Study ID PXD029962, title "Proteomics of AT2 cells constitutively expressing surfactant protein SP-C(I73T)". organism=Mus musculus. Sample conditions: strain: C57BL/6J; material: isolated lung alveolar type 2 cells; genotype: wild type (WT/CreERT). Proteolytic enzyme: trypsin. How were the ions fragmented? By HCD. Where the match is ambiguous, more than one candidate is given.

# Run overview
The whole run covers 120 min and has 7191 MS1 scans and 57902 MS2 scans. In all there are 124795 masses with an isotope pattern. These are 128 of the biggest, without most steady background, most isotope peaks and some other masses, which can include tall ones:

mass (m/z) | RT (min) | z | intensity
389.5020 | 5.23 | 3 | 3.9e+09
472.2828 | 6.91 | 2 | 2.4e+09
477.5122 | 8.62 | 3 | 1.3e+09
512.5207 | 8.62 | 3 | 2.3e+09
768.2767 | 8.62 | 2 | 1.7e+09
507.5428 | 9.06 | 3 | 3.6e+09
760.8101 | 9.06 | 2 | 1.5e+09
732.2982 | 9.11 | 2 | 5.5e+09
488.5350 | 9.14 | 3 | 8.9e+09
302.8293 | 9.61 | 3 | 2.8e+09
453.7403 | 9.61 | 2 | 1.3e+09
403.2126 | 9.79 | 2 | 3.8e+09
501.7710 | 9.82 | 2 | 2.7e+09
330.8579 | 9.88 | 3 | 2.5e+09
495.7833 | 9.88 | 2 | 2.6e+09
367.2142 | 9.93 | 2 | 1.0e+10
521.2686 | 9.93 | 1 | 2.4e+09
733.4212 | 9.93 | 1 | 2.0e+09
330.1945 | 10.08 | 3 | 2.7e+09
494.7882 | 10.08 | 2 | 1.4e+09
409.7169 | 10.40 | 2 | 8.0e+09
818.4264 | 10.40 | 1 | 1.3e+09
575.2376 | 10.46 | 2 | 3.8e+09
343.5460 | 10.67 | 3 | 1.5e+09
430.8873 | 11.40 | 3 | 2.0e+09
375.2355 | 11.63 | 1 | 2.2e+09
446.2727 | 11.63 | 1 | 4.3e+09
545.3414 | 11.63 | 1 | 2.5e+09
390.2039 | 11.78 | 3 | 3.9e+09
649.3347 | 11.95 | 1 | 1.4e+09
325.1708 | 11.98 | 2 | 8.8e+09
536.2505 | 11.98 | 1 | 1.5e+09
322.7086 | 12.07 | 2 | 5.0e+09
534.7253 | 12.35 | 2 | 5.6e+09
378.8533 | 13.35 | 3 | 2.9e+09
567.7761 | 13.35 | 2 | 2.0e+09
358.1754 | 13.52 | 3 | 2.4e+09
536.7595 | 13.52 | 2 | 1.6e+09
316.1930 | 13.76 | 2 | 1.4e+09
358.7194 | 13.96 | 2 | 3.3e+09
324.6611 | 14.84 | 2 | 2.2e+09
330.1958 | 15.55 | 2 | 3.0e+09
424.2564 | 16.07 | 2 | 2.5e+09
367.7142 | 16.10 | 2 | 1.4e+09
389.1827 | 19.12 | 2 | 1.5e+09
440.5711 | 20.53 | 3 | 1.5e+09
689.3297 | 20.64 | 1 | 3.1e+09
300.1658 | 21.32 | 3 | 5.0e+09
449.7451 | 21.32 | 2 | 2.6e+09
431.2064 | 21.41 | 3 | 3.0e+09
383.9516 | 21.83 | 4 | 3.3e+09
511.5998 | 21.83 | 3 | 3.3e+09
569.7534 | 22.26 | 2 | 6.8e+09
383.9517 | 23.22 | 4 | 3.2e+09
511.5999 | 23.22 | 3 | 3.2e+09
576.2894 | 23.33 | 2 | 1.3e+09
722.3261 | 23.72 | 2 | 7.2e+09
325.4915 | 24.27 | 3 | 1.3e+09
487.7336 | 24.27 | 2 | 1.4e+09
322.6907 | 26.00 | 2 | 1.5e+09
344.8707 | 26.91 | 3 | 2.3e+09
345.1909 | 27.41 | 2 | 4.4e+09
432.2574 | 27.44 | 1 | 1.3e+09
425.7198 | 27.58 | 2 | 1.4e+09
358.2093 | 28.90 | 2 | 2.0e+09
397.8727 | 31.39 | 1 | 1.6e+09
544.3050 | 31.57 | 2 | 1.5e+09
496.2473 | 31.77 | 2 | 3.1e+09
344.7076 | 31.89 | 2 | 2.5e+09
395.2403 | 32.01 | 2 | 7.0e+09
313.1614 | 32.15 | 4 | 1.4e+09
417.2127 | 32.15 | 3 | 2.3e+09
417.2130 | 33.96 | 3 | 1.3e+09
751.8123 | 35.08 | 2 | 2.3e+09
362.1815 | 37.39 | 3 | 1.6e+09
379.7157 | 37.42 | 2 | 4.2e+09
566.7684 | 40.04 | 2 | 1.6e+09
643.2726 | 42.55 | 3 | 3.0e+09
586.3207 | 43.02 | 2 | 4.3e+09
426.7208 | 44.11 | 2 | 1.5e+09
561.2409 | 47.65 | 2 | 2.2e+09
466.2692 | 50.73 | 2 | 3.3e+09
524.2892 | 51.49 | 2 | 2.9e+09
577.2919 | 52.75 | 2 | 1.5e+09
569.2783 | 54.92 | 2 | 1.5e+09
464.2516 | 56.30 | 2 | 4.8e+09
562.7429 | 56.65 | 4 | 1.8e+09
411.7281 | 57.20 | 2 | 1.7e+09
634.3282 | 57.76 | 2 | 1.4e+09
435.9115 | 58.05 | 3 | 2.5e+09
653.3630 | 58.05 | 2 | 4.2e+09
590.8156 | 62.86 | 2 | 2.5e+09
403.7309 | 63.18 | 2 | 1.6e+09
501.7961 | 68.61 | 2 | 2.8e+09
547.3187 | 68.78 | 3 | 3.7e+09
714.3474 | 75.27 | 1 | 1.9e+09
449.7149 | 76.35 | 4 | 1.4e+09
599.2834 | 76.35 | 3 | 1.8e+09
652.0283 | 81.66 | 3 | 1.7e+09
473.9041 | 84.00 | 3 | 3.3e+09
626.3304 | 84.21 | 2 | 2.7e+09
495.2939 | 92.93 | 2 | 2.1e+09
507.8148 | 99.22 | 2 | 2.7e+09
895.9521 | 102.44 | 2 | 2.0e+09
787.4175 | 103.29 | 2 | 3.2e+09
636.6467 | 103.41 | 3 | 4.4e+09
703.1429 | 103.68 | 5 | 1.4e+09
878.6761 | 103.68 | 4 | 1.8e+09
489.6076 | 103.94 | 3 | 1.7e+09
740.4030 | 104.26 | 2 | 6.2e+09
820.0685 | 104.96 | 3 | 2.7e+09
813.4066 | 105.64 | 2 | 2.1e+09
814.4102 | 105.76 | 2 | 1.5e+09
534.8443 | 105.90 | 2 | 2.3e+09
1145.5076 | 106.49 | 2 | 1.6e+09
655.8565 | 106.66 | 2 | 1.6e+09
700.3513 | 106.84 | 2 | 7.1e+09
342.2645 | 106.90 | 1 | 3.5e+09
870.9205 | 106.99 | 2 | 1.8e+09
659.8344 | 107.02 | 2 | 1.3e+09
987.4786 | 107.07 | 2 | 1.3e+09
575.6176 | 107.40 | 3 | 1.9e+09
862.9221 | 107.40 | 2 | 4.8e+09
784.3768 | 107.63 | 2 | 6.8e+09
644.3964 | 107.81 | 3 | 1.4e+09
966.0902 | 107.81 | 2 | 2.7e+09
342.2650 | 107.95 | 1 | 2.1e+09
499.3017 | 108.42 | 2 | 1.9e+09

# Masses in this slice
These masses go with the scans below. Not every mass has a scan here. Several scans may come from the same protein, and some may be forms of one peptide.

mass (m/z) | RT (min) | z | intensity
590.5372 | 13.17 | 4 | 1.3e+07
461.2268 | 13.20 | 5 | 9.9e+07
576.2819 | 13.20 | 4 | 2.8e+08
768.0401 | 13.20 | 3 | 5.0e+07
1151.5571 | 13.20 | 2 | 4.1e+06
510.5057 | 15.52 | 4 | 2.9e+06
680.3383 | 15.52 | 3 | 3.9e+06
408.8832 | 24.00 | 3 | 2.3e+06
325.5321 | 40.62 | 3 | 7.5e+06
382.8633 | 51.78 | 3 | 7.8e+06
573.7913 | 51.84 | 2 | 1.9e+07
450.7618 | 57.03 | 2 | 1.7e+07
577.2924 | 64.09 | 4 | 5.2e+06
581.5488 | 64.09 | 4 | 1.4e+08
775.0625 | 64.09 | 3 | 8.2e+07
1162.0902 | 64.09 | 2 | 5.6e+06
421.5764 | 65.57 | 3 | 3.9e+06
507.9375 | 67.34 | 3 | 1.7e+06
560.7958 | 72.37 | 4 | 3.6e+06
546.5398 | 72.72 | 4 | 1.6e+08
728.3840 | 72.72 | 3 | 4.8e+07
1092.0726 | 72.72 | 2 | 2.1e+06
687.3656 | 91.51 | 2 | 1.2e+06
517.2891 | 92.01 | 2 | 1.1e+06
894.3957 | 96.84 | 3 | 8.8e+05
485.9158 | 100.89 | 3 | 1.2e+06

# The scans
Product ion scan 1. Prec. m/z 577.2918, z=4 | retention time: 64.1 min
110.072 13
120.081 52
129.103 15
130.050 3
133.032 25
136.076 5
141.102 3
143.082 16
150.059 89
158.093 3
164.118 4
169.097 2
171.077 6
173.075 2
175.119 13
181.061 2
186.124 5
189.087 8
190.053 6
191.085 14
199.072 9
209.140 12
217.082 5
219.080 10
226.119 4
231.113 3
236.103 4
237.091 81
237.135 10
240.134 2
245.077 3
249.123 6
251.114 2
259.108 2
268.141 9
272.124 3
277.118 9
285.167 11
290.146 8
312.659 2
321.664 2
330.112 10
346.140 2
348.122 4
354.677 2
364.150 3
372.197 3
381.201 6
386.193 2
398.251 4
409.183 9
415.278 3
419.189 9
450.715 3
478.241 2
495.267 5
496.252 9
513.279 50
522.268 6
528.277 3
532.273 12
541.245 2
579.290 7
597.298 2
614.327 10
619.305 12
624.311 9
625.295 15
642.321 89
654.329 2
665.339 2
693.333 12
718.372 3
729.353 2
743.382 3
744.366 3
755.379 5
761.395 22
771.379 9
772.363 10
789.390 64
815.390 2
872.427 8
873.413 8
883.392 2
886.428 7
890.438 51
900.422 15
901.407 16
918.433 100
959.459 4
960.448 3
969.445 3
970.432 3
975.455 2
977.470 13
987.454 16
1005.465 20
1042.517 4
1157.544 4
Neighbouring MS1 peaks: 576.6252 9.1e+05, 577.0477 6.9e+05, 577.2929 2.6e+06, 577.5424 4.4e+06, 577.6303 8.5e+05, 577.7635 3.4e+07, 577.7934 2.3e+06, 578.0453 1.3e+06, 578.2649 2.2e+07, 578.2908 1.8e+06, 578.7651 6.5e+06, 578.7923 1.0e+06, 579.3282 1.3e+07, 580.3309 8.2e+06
Explained peaks:
175.119 → y1 +R
290.146 → y2 +D
419.189 → y3 +E
532.273 → y4 +I
619.305 → y5 +S
718.372 → y6 +V
815.390 → y7 +N(-nh3)
886.428 → y8 +A
1042.517 → y10 +GV
1157.544 → y11 +D
237.135 → b2 +HV
409.183 → b4 +GD
522.268 → b5 +L
579.290 → b6 +G
693.333 → b7 +N
158.093 → y1-NH3
624.311 → b13-NH3++
209.140 → a2
665.339 → a7
110.072 → Imm-H
Proposed sequence: HVGDLGNVTAGKDGVAN(-nh3)VSIEDR, 0.40; something else, 0.60
Source protein: Superoxide dismutase [Cu-Zn] (Sod1, P08228), if the peptide is right

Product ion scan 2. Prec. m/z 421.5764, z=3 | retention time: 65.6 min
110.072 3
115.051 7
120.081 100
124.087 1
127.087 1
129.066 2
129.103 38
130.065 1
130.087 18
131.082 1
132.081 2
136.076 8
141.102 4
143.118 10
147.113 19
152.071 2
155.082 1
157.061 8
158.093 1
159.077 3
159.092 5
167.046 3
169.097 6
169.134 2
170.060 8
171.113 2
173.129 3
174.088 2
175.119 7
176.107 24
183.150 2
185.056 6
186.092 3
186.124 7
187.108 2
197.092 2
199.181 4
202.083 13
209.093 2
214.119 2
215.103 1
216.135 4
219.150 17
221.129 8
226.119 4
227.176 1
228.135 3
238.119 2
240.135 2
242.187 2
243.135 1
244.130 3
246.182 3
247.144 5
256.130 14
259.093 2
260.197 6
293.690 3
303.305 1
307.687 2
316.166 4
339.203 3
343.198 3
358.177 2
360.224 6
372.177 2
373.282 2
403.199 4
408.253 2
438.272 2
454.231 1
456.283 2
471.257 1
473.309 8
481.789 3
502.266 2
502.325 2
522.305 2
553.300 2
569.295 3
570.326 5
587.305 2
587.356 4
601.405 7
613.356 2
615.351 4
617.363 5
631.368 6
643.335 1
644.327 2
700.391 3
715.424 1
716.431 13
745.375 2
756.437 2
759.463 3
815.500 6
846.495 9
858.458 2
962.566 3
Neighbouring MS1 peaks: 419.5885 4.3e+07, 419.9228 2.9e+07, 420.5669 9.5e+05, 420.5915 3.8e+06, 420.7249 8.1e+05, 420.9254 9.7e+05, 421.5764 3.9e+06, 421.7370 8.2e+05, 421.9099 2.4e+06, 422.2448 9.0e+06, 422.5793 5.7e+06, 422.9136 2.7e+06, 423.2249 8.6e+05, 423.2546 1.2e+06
Explained peaks:
147.113 → y1 +K
246.182 → y2 +V
360.224 → y3 +N
473.309 → y4 +L
601.405 → y5 +K
716.431 → y6 +D
815.500 → y7 +V
408.253 → y7++
962.566 → y8 +F
481.789 → y8++
202.083 → b2 +SN
129.103 → y1-H2O
130.087 → y1-NH3
343.198 → y3-NH3
456.283 → y4-NH3
185.056 → b2-NH3
174.088 → a2
471.257 → internal-DKLN
120.081 → Imm-F
Proposed sequence: SNVFVDKLNVK, 0.99
Source protein: Myeloid leukemia factor 1 (Mlf1, Q9QWV4)
Likely co-fragmented peptide: FTGLSKEELLK, 3+, precursor 422.24. Ions: y2 260.197, y3 373.282, y4 502.325, y5 631.368, y6 759.463, y7 846.495

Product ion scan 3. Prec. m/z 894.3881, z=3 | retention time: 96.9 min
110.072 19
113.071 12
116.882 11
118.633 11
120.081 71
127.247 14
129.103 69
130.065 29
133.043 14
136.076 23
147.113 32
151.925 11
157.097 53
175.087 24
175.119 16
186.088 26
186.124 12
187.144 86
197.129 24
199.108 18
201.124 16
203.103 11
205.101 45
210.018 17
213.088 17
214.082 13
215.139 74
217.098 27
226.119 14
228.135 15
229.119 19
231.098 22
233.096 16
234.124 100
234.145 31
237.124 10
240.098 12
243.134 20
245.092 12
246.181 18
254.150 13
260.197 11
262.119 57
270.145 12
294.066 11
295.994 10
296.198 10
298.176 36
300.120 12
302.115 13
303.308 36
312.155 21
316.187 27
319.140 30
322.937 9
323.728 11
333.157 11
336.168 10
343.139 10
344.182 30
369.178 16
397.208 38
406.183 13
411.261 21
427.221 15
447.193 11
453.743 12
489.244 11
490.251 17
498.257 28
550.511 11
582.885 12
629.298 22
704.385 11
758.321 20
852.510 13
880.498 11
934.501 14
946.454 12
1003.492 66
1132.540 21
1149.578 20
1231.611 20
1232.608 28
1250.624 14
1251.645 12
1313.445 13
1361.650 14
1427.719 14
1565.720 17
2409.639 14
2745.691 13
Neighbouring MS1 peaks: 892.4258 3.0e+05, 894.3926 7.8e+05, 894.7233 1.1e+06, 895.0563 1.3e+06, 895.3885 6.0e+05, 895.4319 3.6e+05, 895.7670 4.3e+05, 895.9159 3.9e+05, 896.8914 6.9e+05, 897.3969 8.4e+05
Explained peaks:
147.113 → y1 +K
234.145 → y2 +S
397.208 → y3 +Y
199.108 → y3++
498.257 → y4 +T
629.298 → y5 +M
262.119 → b2 +NF
319.140 → b3 +G
129.103 → y1-H2O
245.092 → b2-NH3
302.115 → b3-NH3
758.321 → b14-NH3++
234.124 → a2
333.157 → internal-FGQ
406.183 → internal-PNGH
447.193 → internal-LSMD
110.072 → Imm-H
120.081 → Imm-F
133.043 → Imm-C(cam)
136.076 → Imm-Y
Proposed sequence: NFGQLSMDPNGHSFC(cam)SSSVMTYSK, 0.90
Source protein: Myeloid leukemia factor 1 (Mlf1, Q9QWV4)

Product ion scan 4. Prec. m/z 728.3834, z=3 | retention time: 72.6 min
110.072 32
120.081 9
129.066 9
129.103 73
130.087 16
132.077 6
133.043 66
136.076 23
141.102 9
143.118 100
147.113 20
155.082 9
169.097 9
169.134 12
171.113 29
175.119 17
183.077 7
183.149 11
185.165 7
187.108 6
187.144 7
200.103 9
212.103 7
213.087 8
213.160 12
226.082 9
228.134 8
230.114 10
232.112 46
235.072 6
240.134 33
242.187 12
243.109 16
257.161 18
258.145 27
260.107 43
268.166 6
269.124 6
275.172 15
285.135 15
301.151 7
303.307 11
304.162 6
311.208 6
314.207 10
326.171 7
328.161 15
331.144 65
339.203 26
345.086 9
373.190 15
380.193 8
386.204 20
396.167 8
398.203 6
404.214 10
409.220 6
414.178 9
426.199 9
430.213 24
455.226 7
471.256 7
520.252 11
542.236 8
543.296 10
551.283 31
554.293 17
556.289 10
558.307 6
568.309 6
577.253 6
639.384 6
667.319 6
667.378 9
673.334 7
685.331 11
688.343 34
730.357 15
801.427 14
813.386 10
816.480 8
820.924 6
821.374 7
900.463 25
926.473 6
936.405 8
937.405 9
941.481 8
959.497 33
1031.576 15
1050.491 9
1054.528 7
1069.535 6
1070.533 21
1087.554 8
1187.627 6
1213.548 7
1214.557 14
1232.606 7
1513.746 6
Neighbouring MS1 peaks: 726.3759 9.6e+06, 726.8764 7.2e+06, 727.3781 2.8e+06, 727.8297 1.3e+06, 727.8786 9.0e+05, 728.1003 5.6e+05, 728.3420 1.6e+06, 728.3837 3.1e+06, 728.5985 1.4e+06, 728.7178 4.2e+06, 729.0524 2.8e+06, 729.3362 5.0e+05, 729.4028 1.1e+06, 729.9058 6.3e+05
Explained peaks:
147.113 → y1 +K
275.172 → y2 +Q
404.214 → y3 +E
551.283 → y4 +F
688.343 → y5 +H
801.427 → y6 +I
959.497 → y8 +GT
1087.554 → y9 +Q
820.924 → y15++
171.113 → b2 +AV
331.144 → b3 +C(cam)
430.213 → b4 +V
543.296 → b5 +L
900.463 → b9
129.103 → y1-H2O
130.087 → y1-NH3
257.161 → y2-H2O
258.145 → y2-NH3
386.204 → y3-H2O
941.481 → y8-H2O
1069.535 → y9-H2O
1070.533 → y9-NH3
143.118 → a2
301.151 → internal-KGD
373.190 → internal-C(cam)VL
396.167 → internal-HFE-H2O
409.220 → internal-GTIH
414.178 → internal-HFE
542.236 → internal-HFEQ
110.072 → Imm-H
120.081 → Imm-F
133.043 → Imm-C(cam)
Proposed sequence: AVC(cam)VLKGDGPVQGTIHFEQK, 0.99
Source protein: Superoxide dismutase [Cu-Zn] (Sod1, P08228)

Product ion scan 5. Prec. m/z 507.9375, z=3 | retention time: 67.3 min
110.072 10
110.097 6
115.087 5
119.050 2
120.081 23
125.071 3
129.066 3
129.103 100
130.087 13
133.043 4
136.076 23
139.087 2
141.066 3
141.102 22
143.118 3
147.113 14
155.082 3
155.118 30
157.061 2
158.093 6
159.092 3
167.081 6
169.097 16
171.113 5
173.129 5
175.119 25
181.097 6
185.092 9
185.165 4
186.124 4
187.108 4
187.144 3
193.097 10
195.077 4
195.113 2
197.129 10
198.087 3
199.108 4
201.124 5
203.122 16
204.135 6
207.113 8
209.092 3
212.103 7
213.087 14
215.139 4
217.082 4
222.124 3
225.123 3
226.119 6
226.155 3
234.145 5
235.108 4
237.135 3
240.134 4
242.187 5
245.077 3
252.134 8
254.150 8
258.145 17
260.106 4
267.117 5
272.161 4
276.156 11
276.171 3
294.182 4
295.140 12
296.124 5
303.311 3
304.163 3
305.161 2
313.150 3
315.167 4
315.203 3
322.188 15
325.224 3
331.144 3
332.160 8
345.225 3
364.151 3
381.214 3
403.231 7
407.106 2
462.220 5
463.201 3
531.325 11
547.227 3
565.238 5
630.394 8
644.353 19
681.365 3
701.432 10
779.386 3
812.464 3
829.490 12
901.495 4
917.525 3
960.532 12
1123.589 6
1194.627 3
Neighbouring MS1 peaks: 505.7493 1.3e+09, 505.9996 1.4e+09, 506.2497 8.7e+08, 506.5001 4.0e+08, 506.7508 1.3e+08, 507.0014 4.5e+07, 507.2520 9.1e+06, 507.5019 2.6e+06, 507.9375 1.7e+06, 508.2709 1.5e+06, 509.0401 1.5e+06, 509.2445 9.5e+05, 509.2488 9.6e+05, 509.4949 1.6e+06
Explained peaks:
175.119 → y1 +R
304.163 → y2 +E
403.231 → y3 +V
531.325 → y4 +K
630.394 → y5 +V
701.432 → y6 +A
829.490 → y7 +Q
960.532 → y8 +M
1123.589 → y9 +Y
1194.627 → y10 +A
158.093 → y1-NH3
812.464 → y7-NH3
203.122 → a2
136.076 → Imm-Y
Proposed sequence: VMPAYMQAVKVER, 0.99
Source protein: Importin-4 (Ipo4, Q8VI75)

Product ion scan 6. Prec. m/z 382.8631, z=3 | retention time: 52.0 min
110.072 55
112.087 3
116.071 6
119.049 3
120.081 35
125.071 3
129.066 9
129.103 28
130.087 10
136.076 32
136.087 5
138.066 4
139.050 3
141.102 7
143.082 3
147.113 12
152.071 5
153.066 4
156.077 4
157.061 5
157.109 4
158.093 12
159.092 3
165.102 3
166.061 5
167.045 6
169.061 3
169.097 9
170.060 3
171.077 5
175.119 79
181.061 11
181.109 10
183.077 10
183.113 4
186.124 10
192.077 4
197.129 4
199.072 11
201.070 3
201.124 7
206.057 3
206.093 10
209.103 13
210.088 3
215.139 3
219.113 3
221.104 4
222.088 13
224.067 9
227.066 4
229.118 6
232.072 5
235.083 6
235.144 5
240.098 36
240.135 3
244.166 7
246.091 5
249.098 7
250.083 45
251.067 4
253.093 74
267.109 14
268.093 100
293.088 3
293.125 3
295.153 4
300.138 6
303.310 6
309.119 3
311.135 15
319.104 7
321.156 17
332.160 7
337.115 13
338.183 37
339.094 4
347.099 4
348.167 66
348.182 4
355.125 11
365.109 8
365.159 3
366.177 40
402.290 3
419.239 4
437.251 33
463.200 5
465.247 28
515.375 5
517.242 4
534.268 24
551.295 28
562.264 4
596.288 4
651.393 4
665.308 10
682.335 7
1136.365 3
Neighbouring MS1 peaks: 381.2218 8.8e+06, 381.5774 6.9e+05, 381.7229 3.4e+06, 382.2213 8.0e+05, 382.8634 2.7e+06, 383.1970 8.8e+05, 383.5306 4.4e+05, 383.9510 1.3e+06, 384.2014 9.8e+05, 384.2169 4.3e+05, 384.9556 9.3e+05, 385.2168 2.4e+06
Explained peaks:
175.119 → y1 +R
338.183 → y2 +Y
437.251 → y3 +V
551.295 → y4 +N
682.335 → y5 +M
253.093 → b2 +HD
366.177 → b3 +L
465.247 → b4 +V
596.288 → b5 +M
157.109 → y1-H2O
158.093 → y1-NH3
321.156 → y2-NH3
419.239 → y3-H2O
534.268 → y4-NH3
665.308 → y5-NH3
235.083 → b2-H2O
348.167 → b3-H2O
201.124 → internal-DL-CO
229.118 → internal-DL
246.091 → internal-MN
110.072 → Imm-H
112.087 → Imm-R-NH3
136.076 → Imm-Y
Proposed sequence: HDLVMNVYR, 0.99
Source protein: Fatty acid synthase (Fasn, P19096)

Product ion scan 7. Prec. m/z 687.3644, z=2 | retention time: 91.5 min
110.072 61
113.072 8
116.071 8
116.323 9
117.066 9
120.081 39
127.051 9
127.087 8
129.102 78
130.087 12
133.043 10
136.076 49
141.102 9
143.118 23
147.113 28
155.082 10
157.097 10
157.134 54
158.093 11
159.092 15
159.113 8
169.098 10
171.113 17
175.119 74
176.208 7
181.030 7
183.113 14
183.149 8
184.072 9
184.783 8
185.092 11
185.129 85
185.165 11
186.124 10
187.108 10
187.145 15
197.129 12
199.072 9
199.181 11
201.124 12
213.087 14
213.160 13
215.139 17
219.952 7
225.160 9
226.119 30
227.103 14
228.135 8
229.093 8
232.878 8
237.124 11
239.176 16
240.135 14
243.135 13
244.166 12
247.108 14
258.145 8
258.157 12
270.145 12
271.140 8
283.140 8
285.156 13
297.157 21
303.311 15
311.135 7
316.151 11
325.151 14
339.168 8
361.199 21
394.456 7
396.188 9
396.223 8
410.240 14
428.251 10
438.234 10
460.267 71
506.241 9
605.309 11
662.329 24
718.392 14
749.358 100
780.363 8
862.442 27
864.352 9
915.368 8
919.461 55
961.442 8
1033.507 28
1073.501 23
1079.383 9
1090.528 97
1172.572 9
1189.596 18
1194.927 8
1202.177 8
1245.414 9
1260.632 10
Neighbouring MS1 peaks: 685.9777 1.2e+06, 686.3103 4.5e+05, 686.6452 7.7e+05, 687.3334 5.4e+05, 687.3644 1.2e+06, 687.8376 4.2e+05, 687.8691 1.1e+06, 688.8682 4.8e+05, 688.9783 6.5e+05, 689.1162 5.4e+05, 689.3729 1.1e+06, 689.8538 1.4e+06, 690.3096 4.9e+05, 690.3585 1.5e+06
Explained peaks:
175.119 → y1 +R
361.199 → y2 +W
460.267 → y3 +V
662.329 → y5 +SD
749.358 → y6 +S
862.442 → y7 +L
919.461 → y8 +G
1033.507 → y9 +N
1090.528 → y10 +G
1189.596 → y11 +V
1260.632 → y12 +A
185.129 → b2 +LA
158.093 → y1-NH3
1073.501 → y10-NH3
1172.572 → y11-NH3
438.234 → b5-NH3
157.134 → a2
129.102 → internal-VG-CO
143.118 → internal-AV-CO
157.097 → internal-VG
171.113 → internal-AV
183.113 → internal-LS-H2O
201.124 → internal-LS
228.135 → internal-AVG
229.093 → internal-GNG
240.135 → internal-GLS-H2O
258.145 → internal-GLS
271.140 → internal-VGN
285.156 → internal-NGL
159.092 → Imm-W
Proposed sequence: LAVGNGLSSDVWR, 0.99
Source protein: Long-chain fatty acid transport protein 6 (Slc27a6, E9Q9W4)

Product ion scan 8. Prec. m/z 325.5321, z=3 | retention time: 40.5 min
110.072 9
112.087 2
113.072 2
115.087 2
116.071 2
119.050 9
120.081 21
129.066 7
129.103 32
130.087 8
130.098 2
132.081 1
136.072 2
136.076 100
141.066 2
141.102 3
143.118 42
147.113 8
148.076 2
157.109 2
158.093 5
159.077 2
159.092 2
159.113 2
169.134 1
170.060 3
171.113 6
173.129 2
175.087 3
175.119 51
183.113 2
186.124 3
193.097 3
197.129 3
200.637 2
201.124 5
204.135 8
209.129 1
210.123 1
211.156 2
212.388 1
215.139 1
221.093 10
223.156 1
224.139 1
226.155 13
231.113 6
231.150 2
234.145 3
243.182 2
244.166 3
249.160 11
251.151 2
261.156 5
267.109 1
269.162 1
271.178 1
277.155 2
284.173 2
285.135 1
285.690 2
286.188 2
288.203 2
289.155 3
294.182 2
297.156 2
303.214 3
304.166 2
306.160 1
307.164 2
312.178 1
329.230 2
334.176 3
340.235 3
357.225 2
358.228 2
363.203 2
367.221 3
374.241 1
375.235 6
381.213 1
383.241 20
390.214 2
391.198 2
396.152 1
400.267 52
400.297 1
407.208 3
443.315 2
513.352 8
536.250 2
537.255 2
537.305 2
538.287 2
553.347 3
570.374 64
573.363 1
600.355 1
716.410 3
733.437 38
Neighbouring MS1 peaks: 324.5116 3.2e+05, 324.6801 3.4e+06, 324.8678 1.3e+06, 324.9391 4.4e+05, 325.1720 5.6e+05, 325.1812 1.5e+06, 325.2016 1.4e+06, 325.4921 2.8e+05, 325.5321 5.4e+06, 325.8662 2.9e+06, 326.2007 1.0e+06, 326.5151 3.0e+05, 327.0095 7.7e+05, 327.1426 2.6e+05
Explained peaks:
175.119 → y1 +R
303.214 → y2 +K
400.267 → y3 +P
200.637 → y3++
513.352 → y4 +L
570.374 → y5 +G
285.690 → y5++
733.437 → y6 +Y
367.221 → y6++
129.066 → b2 +AG
157.109 → y1-H2O
158.093 → y1-NH3
286.188 → y2-NH3
383.241 → y3-NH3
553.347 → y5-NH3
716.410 → y6-NH3
224.139 → b3-H2O
143.118 → internal-GL-CO
171.113 → internal-GL
193.097 → internal-YG-CO
221.093 → internal-YG
226.155 → internal-PK
249.160 → internal-LY-CO
277.155 → internal-LY
334.176 → internal-GLY
391.198 → internal-GLYG
112.087 → Imm-R-NH3
136.076 → Imm-Y
Proposed sequence: AGLYGLPKR, 0.99
Source protein: Fatty acid synthase (Fasn, P19096)

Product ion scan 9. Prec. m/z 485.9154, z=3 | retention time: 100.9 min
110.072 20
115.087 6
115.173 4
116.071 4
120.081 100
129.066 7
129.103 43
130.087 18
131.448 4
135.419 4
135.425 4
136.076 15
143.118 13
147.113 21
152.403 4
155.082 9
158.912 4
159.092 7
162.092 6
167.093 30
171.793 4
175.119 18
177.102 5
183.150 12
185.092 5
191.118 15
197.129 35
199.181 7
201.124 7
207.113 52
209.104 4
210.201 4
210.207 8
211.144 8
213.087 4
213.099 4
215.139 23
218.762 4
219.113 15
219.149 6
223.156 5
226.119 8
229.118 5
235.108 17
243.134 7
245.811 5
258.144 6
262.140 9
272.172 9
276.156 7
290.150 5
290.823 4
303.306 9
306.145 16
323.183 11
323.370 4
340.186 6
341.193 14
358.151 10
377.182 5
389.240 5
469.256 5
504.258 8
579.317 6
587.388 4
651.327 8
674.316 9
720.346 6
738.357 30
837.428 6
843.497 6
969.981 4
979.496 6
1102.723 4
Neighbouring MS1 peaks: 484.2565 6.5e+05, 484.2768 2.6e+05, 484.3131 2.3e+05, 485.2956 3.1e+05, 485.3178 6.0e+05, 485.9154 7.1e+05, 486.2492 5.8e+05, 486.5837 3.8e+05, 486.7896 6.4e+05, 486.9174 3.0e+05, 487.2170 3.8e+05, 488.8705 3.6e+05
Explained peaks:
147.113 → y1 +K
341.193 → y2 +H(cam)
504.258 → y3 +Y
651.327 → y4 +F
738.357 → y5 +S
837.428 → y6 +V
979.496 → y8 +AA
243.134 → b2 +EL
129.103 → y1-H2O
130.087 → y1-NH3
323.183 → y2-H2O
720.346 → y5-H2O
215.139 → a2
258.144 → internal-AVS
290.150 → internal-FAA
306.145 → internal-SFA
377.182 → internal-SFAA
110.072 → Imm-H
120.081 → Imm-F
136.076 → Imm-Y
Proposed sequence: ELSFAAVSFYH(cam)K, 0.90
Source protein: Fatty acid synthase (Fasn, P19096)

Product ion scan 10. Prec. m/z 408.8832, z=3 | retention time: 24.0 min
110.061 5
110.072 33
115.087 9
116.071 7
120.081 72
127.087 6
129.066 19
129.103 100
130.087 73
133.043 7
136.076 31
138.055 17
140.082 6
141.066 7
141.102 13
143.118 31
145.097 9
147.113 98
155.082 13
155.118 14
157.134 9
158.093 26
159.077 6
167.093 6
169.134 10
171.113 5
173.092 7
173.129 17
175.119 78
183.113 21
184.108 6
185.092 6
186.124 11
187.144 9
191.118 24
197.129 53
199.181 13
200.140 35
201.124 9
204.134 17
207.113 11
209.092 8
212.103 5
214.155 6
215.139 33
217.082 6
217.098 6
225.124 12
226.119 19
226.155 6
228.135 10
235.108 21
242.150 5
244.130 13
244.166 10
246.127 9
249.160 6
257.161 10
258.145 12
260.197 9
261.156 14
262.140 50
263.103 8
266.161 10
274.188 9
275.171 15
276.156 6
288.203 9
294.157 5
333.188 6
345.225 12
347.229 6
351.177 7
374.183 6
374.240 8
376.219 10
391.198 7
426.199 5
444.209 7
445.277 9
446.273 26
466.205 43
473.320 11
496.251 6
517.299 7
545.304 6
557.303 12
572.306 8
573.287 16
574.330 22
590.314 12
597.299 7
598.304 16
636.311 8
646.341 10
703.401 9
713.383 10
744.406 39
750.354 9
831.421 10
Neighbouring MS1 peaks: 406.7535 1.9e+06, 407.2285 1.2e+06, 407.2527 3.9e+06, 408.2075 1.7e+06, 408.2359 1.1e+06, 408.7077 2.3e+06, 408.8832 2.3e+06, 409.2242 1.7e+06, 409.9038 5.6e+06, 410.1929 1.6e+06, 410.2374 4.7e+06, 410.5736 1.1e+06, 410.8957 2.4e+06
Explained peaks:
147.113 → y1 +K
204.134 → y2 +G
275.171 → y3 +A
376.219 → y4 +T
294.157 → b2 +(cam)-HV
351.177 → b3 +G
466.205 → b4 +D
636.311 → b6 +LG
750.354 → b7 +N
129.103 → y1-H2O
130.087 → y1-NH3
186.124 → y2-H2O
257.161 → y3-H2O
258.145 → y3-NH3
572.306 → y6-NH3
167.093 → a1
266.161 → a2
110.072 → Imm-H
Proposed sequence: (cam)-HVGDLGNVTAGK, 0.40; H(cam)VGDLGNVTAGK, 0.30; something else, 0.30
Source protein: Superoxide dismutase [Cu-Zn] (Sod1, P08228), if the peptide is right

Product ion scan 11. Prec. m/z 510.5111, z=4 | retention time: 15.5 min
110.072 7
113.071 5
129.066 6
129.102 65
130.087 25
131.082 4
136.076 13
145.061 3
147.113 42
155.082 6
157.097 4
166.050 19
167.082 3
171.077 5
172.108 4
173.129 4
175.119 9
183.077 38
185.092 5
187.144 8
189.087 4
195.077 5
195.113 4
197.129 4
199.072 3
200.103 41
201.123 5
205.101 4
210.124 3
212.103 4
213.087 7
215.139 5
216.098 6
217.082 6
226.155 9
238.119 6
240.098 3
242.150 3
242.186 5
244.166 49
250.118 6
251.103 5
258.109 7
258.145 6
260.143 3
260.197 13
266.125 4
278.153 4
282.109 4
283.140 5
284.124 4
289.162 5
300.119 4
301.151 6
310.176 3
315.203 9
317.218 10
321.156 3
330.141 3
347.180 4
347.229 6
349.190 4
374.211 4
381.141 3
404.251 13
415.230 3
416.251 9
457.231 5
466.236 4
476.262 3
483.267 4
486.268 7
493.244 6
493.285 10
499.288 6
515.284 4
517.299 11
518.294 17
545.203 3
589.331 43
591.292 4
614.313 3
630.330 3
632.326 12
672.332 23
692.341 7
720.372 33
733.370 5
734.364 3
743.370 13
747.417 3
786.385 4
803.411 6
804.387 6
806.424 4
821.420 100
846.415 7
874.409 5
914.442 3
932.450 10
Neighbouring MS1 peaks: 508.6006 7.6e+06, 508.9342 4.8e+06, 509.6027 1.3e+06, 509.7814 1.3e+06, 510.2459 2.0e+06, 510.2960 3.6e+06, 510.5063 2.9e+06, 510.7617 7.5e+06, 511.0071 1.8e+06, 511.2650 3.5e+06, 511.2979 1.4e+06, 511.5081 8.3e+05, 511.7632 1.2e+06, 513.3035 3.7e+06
Explained peaks:
147.113 → y1 +K
244.166 → y2 +P
315.203 → y3 +A
416.251 → y4 +T
517.299 → y5 +T
632.326 → y6 +D
733.370 → y7 +T
242.186 → b2 +KL
499.288 → b4 +QE
630.330 → b5 +M
804.387 → b7 +SS
129.102 → y1-H2O
130.087 → y1-NH3
226.155 → y2-H2O
614.313 → y6-H2O
874.409 → y9-NH3
786.385 → b7-H2O
Proposed sequence: KLQEMSSKTDSATDTTAPK, 0.90
Source protein: Fatty acid synthase (Fasn, P19096)

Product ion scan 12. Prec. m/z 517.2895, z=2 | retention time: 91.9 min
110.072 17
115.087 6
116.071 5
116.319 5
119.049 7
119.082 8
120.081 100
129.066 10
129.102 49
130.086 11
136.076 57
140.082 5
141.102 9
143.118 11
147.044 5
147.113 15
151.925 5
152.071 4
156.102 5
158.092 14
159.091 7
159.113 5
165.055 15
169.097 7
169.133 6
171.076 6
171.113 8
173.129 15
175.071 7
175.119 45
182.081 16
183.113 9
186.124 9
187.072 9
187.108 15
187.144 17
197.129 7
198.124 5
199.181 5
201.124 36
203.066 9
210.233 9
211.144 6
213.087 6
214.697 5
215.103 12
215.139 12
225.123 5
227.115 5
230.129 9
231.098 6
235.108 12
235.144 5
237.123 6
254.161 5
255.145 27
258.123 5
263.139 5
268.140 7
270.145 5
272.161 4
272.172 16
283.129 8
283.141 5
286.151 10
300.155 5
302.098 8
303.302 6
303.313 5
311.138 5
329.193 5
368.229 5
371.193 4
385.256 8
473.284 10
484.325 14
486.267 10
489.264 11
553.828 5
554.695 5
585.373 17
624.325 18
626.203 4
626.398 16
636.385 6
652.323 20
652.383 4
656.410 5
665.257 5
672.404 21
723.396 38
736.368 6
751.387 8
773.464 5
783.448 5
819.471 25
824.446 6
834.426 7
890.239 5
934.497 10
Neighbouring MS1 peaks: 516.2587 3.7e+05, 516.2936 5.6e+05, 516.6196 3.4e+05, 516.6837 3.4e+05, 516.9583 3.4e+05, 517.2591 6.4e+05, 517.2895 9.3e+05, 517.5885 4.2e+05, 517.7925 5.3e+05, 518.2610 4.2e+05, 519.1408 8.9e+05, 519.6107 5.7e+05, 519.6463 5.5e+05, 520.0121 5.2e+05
Explained peaks:
175.119 → y1 +R
272.172 → y2 +P
385.256 → y3 +L
484.325 → y4 +V
585.373 → y5 +T
672.404 → y6 +S
819.471 → y7 +F
934.497 → y8 +D
215.103 → b2 +VD
158.092 → y1-NH3
254.161 → y2-H2O
255.145 → y2-NH3
368.229 → y3-NH3
187.108 → a2
120.081 → Imm-F
Proposed sequence: VDFSTVLPR, 0.99
Source protein: Epithelial cell transforming sequence 2 oncogene-like (Ect2l, A0A140LIP2)

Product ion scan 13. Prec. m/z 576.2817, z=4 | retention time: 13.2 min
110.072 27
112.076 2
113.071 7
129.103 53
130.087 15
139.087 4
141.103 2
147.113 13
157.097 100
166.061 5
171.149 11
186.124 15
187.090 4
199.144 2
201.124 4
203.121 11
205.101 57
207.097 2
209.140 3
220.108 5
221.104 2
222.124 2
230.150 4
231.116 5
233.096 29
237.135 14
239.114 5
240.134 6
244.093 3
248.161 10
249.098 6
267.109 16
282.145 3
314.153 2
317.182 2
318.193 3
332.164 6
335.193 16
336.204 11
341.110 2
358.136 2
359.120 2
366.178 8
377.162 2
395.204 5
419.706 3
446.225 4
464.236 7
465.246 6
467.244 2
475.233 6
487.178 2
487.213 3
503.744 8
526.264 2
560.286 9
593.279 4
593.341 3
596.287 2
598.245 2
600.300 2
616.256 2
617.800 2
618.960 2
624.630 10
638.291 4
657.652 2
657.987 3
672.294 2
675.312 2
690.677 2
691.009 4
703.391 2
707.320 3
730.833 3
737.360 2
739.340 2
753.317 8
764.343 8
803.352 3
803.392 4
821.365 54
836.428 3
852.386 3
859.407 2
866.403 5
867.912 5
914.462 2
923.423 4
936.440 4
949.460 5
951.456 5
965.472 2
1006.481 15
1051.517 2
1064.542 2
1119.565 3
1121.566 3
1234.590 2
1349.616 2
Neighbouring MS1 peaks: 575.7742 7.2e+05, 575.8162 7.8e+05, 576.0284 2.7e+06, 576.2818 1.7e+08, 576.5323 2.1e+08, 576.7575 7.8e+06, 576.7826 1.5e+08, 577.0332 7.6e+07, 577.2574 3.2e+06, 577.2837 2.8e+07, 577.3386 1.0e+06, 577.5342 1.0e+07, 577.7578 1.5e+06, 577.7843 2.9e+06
Explained peaks:
147.113 → y1 +K
248.161 → y2 +T
335.193 → y3 +S
464.236 → y4 +E
593.279 → y5 +E
707.320 → y6 +N
764.343 → y7 +G
821.365 → y8 +G
949.460 → y9 +K
475.233 → y9++
1006.481 → y10 +G
503.744 → y10++
1119.565 → y11 +L
560.286 → y11++
1234.590 → y12 +D
617.800 → y12++
1349.616 → y13 +D
675.312 → y13++
739.340 → y14++ +Q
803.392 → y15++ +K
867.912 → y16++ +E
936.440 → y17++ +H
624.630 → y17+++
657.652 → y18+++ +V
690.677 → y19+++ +V
233.096 → b2 +TM
332.164 → b3 +V
129.103 → y1-H2O
130.087 → y1-NH3
230.150 → y2-H2O
317.182 → y3-H2O
446.225 → y4-H2O
803.352 → y8-H2O
730.833 → y14-NH3++
314.153 → b3-H2O
205.101 → a2
171.149 → internal-VV-CO
186.124 → internal-GK
199.144 → internal-VV
203.121 → internal-MV-CO
209.140 → internal-VH-CO
231.116 → internal-MV
237.135 → internal-VH
239.114 → internal-HE-CO
244.093 → internal-QD
249.098 → internal-HE-H2O
267.109 → internal-HE
336.204 → internal-VVH
358.136 → internal-GGNE
359.120 → internal-QDD
366.178 → internal-VHE
395.204 → internal-HEK
465.246 → internal-VVHE
467.244 → internal-MVVH
487.213 → internal-KQDD
110.072 → Imm-H
657.987 → y18+++ isotope
691.009 → y19+++ isotope
Proposed sequence: TMVVHEKQDDLGKGGNEESTK, 0.99
Source protein: Superoxide dismutase [Cu-Zn] (Sod1, P08228)

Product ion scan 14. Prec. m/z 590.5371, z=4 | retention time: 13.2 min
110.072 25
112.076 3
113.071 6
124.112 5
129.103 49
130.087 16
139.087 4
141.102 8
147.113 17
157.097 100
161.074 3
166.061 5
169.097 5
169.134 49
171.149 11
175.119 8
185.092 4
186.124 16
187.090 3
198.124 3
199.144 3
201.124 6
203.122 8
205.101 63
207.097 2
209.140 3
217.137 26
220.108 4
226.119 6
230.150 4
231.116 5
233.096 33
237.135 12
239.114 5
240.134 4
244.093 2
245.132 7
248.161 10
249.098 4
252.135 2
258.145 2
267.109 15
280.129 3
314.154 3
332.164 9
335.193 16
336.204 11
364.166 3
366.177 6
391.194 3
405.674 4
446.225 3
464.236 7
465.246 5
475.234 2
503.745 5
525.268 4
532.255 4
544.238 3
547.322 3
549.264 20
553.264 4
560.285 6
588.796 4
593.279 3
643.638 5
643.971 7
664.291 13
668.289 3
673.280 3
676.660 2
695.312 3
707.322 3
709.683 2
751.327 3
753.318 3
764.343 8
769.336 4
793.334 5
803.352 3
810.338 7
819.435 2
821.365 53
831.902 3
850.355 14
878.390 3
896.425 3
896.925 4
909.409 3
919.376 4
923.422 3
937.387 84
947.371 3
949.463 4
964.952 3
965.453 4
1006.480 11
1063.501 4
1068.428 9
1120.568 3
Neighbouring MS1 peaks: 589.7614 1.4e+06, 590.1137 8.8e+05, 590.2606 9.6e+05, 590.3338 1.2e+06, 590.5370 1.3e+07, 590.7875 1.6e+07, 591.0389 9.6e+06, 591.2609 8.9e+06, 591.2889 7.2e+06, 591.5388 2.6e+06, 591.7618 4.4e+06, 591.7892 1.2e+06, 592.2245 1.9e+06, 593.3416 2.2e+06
Explained peaks:
147.113 → y1 +K
248.161 → y2 +T
335.193 → y3 +S
464.236 → y4 +E
593.279 → y5 +E
707.322 → y6 +N
764.343 → y7 +G
821.365 → y8 +G
949.463 → y9 +K
475.234 → y9++
1006.480 → y10 +G
503.745 → y10++
560.285 → y11++ +L
831.902 → y15++
896.425 → y16++ +E
964.952 → y17++ +H
643.638 → y17+++
676.660 → y18+++ +V
709.683 → y19+++ +V
233.096 → b2 +TM
332.164 → b3 +V
129.103 → y1-H2O
130.087 → y1-NH3
230.150 → y2-H2O
446.225 → y4-H2O
803.352 → y8-H2O
314.154 → b3-H2O
205.101 → a2
336.204 → internal-VVH
366.177 → internal-VHE
465.246 → internal-VVHE
544.238 → internal-K(cam)QDD
110.072 → Imm-H
643.971 → y17+++ isotope
896.925 → y16++ isotope
965.453 → y17++ isotope
Proposed sequence: TMVVHEK(cam)QDDLGKGGNEESTK, 0.40; TMVVHEKQDDLGK(cam)GGNEESTK, 0.25; something else, 0.35
Source protein: Superoxide dismutase [Cu-Zn] (Sod1, P08228), if the peptide is right

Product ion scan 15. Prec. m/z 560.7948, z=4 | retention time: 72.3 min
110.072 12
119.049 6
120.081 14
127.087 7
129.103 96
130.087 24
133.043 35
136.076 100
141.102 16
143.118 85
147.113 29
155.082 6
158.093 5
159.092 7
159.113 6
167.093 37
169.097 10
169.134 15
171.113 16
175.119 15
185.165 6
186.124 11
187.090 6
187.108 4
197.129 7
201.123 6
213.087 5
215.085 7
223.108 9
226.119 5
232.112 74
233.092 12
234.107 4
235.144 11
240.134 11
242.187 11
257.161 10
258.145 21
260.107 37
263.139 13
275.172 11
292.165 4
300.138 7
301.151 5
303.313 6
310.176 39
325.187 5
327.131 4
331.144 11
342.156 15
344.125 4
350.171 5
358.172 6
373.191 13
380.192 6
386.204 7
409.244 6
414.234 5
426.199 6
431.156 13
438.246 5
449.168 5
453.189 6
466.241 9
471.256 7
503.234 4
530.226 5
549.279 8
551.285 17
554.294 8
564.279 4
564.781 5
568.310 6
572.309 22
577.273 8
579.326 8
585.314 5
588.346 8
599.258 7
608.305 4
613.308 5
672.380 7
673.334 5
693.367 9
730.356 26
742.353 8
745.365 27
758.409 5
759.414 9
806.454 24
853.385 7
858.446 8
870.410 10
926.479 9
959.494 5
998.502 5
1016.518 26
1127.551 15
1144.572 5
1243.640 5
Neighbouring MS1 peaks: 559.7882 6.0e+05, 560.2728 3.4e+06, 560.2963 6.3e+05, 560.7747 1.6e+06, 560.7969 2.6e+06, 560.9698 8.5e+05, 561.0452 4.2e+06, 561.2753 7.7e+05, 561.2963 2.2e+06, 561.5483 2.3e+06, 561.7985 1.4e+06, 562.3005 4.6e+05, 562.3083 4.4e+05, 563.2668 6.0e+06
Relative to scan 4, the neutral mass is about 57.02 Da heavier. Shared peaks include scan 4's b2, b3, y1, y2 and y4. Shifted by that mass: that scan's y5 to 745.365, y6 to 858.446, y8 to 1016.518, y9 to 1144.572.
Explained peaks:
147.113 → y1 +K
275.172 → y2 +Q
551.285 → y4 +FE
745.365 → y5 +H(cam)
373.191 → y5++
858.446 → y6 +I
959.494 → y7 +T
1016.518 → y8 +G
1144.572 → y9 +Q
1243.640 → y10 +V
171.113 → b2 +AV
331.144 → b3 +C(cam)
129.103 → y1-H2O
130.087 → y1-NH3
257.161 → y2-H2O
258.145 → y2-NH3
386.204 → y3-H2O
998.502 → y8-H2O
1127.551 → y9-NH3
564.279 → y9-NH3++
143.118 → a2
301.151 → internal-KGD
325.187 → internal-PVQ
327.131 → internal-GDGP
358.172 → internal-KGDG
414.234 → internal-LKGD
466.241 → internal-GTIH(cam)
599.258 → internal-H(cam)FEQ
110.072 → Imm-H
120.081 → Imm-F
133.043 → Imm-C(cam)
564.781 → y9-NH3++ isotope
Proposed sequence: AVC(cam)VLKGDGPVQGTIH(cam)FEQK, 0.75; something else, 0.25
Source protein: Superoxide dismutase [Cu-Zn] (Sod1, P08228), if the peptide is right

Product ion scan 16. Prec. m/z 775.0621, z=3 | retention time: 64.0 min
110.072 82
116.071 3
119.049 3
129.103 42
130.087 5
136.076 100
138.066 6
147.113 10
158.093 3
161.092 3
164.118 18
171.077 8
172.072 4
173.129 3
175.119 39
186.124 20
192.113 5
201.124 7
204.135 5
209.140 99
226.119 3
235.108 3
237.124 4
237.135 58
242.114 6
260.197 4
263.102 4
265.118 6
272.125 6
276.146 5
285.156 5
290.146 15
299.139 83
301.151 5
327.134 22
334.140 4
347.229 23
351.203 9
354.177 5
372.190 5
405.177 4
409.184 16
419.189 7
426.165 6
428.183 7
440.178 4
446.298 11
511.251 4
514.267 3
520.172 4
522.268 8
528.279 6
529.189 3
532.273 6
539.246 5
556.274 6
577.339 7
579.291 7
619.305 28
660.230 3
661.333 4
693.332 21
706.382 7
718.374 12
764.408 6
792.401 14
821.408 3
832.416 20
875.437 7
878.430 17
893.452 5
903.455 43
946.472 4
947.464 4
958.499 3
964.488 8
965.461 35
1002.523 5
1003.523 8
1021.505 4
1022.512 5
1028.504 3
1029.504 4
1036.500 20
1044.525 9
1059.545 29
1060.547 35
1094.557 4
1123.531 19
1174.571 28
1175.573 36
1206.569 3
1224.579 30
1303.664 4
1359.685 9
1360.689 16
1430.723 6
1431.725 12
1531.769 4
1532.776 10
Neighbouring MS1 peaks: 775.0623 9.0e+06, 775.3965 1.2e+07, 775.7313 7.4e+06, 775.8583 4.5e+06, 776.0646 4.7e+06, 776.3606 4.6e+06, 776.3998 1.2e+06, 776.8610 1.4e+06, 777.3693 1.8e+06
Explained peaks:
175.119 → y1 +R
290.146 → y2 +D
419.189 → y3 +E
532.273 → y4 +I
619.305 → y5 +S
718.374 → y6 +V
832.416 → y7 +N
903.455 → y8 +A
1002.523 → y9 +V
1059.545 → y10 +G
1174.571 → y11 +D
1359.685 → y13 +GK
1430.723 → y14 +A
1531.769 → y15 +T
237.135 → b2 +HV
409.184 → b4 +GD
522.268 → b5 +L
579.291 → b6 +G
693.332 → b7 +N
792.401 → b8 +V
893.452 → b9 +T
964.488 → b10 +A
1021.505 → b11 +G
661.333 → b14++ +KDG
158.093 → y1-NH3
514.267 → y4-H2O
301.151 → y5-H2O++
276.146 → b3-H2O
875.437 → b9-H2O
946.472 → b10-H2O
947.464 → b10-NH3
209.140 → a2
764.408 → a8
172.072 → internal-GN
173.129 → internal-VT-CO
186.124 → internal-GK
201.124 → internal-VT
272.125 → internal-VGD
285.156 → internal-LGN
372.190 → internal-GNVT
110.072 → Imm-H
1060.547 → y10 isotope
1175.573 → y11 isotope
Proposed sequence: HVGDLGNVTAGKDGVANVSIEDR, 0.99
Source protein: Superoxide dismutase [Cu-Zn] (Sod1, P08228)
Likely co-fragmented peptide: YYTSASGDEMVSLK, 2+, precursor 775.86. Ions: y1 147.113, y2 260.197, b2 327.134, y3 347.229, b3 428.183, y4 446.298, y5 577.339, y6 706.382, y7 821.408, y8 878.430, y9 965.461, y10 1036.500, y11 1123.531, y12 1224.579

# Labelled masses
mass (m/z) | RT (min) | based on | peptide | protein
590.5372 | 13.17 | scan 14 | TMVVHEK(cam)QDDLGKGGNEESTK (only a guess) | Sod1, if the peptide is right
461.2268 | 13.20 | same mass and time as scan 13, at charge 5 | TMVVHEKQDDLGKGGNEESTK | Sod1
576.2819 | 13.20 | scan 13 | TMVVHEKQDDLGKGGNEESTK | Sod1
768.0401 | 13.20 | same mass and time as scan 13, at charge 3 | TMVVHEKQDDLGKGGNEESTK | Sod1
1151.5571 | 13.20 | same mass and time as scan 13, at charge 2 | TMVVHEKQDDLGKGGNEESTK | Sod1
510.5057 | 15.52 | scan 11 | KLQEMSSKTDSATDTTAPK | Fasn
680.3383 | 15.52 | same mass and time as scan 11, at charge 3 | KLQEMSSKTDSATDTTAPK | Fasn
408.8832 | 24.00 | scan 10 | (cam)-HVGDLGNVTAGK (only a guess) | Sod1, if the peptide is right
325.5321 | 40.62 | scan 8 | AGLYGLPKR | Fasn
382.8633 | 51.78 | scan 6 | HDLVMNVYR | Fasn
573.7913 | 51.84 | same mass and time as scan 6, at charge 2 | HDLVMNVYR | Fasn
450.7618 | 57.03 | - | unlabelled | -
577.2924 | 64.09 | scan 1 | HVGDLGNVTAGKDGVAN(-nh3)VSIEDR (only a guess) | Sod1, if the peptide is right
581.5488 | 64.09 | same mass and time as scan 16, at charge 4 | HVGDLGNVTAGKDGVANVSIEDR | Sod1
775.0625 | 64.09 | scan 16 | HVGDLGNVTAGKDGVANVSIEDR | Sod1
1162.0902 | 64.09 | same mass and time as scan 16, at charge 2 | HVGDLGNVTAGKDGVANVSIEDR | Sod1
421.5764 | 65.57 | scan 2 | SNVFVDKLNVK | Mlf1
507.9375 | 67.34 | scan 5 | VMPAYMQAVKVER | Ipo4
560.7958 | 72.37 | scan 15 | AVC(cam)VLKGDGPVQGTIH(cam)FEQK (uncertain) | Sod1, if the peptide is right
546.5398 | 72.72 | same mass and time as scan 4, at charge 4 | AVC(cam)VLKGDGPVQGTIHFEQK | Sod1
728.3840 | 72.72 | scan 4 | AVC(cam)VLKGDGPVQGTIHFEQK | Sod1
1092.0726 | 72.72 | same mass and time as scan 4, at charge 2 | AVC(cam)VLKGDGPVQGTIHFEQK | Sod1
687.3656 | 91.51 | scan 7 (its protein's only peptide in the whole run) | LAVGNGLSSDVWR | Slc27a6 (rests on one peptide)
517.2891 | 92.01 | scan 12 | VDFSTVLPR | Ect2l
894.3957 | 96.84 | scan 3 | NFGQLSMDPNGHSFC(cam)SSSVMTYSK | Mlf1
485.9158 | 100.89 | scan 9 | ELSFAAVSFYH(cam)K | Fasn

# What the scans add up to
- Scans 2 and 3: 2 peptides of Myeloid leukemia factor 1 (Mlf1, Q9QWV4). These scans cover residues 92-115 and 248-258 of its 267 residues.
- Scans 4, 13 and 16: 3 peptides of Superoxide dismutase [Cu-Zn] (Sod1, P08228). These scans cover residues 5-24, 81-103 and 117-137 of its 154 residues. Scans 1, 10, 14 and 15 may belong here too.
- Scans 6, 8, 9 and 11: 4 peptides of Fatty acid synthase (Fasn, P19096). These scans cover residues 42-50, 1492-1500, 2180-2198 and 2408-2419 of its 2504 residues.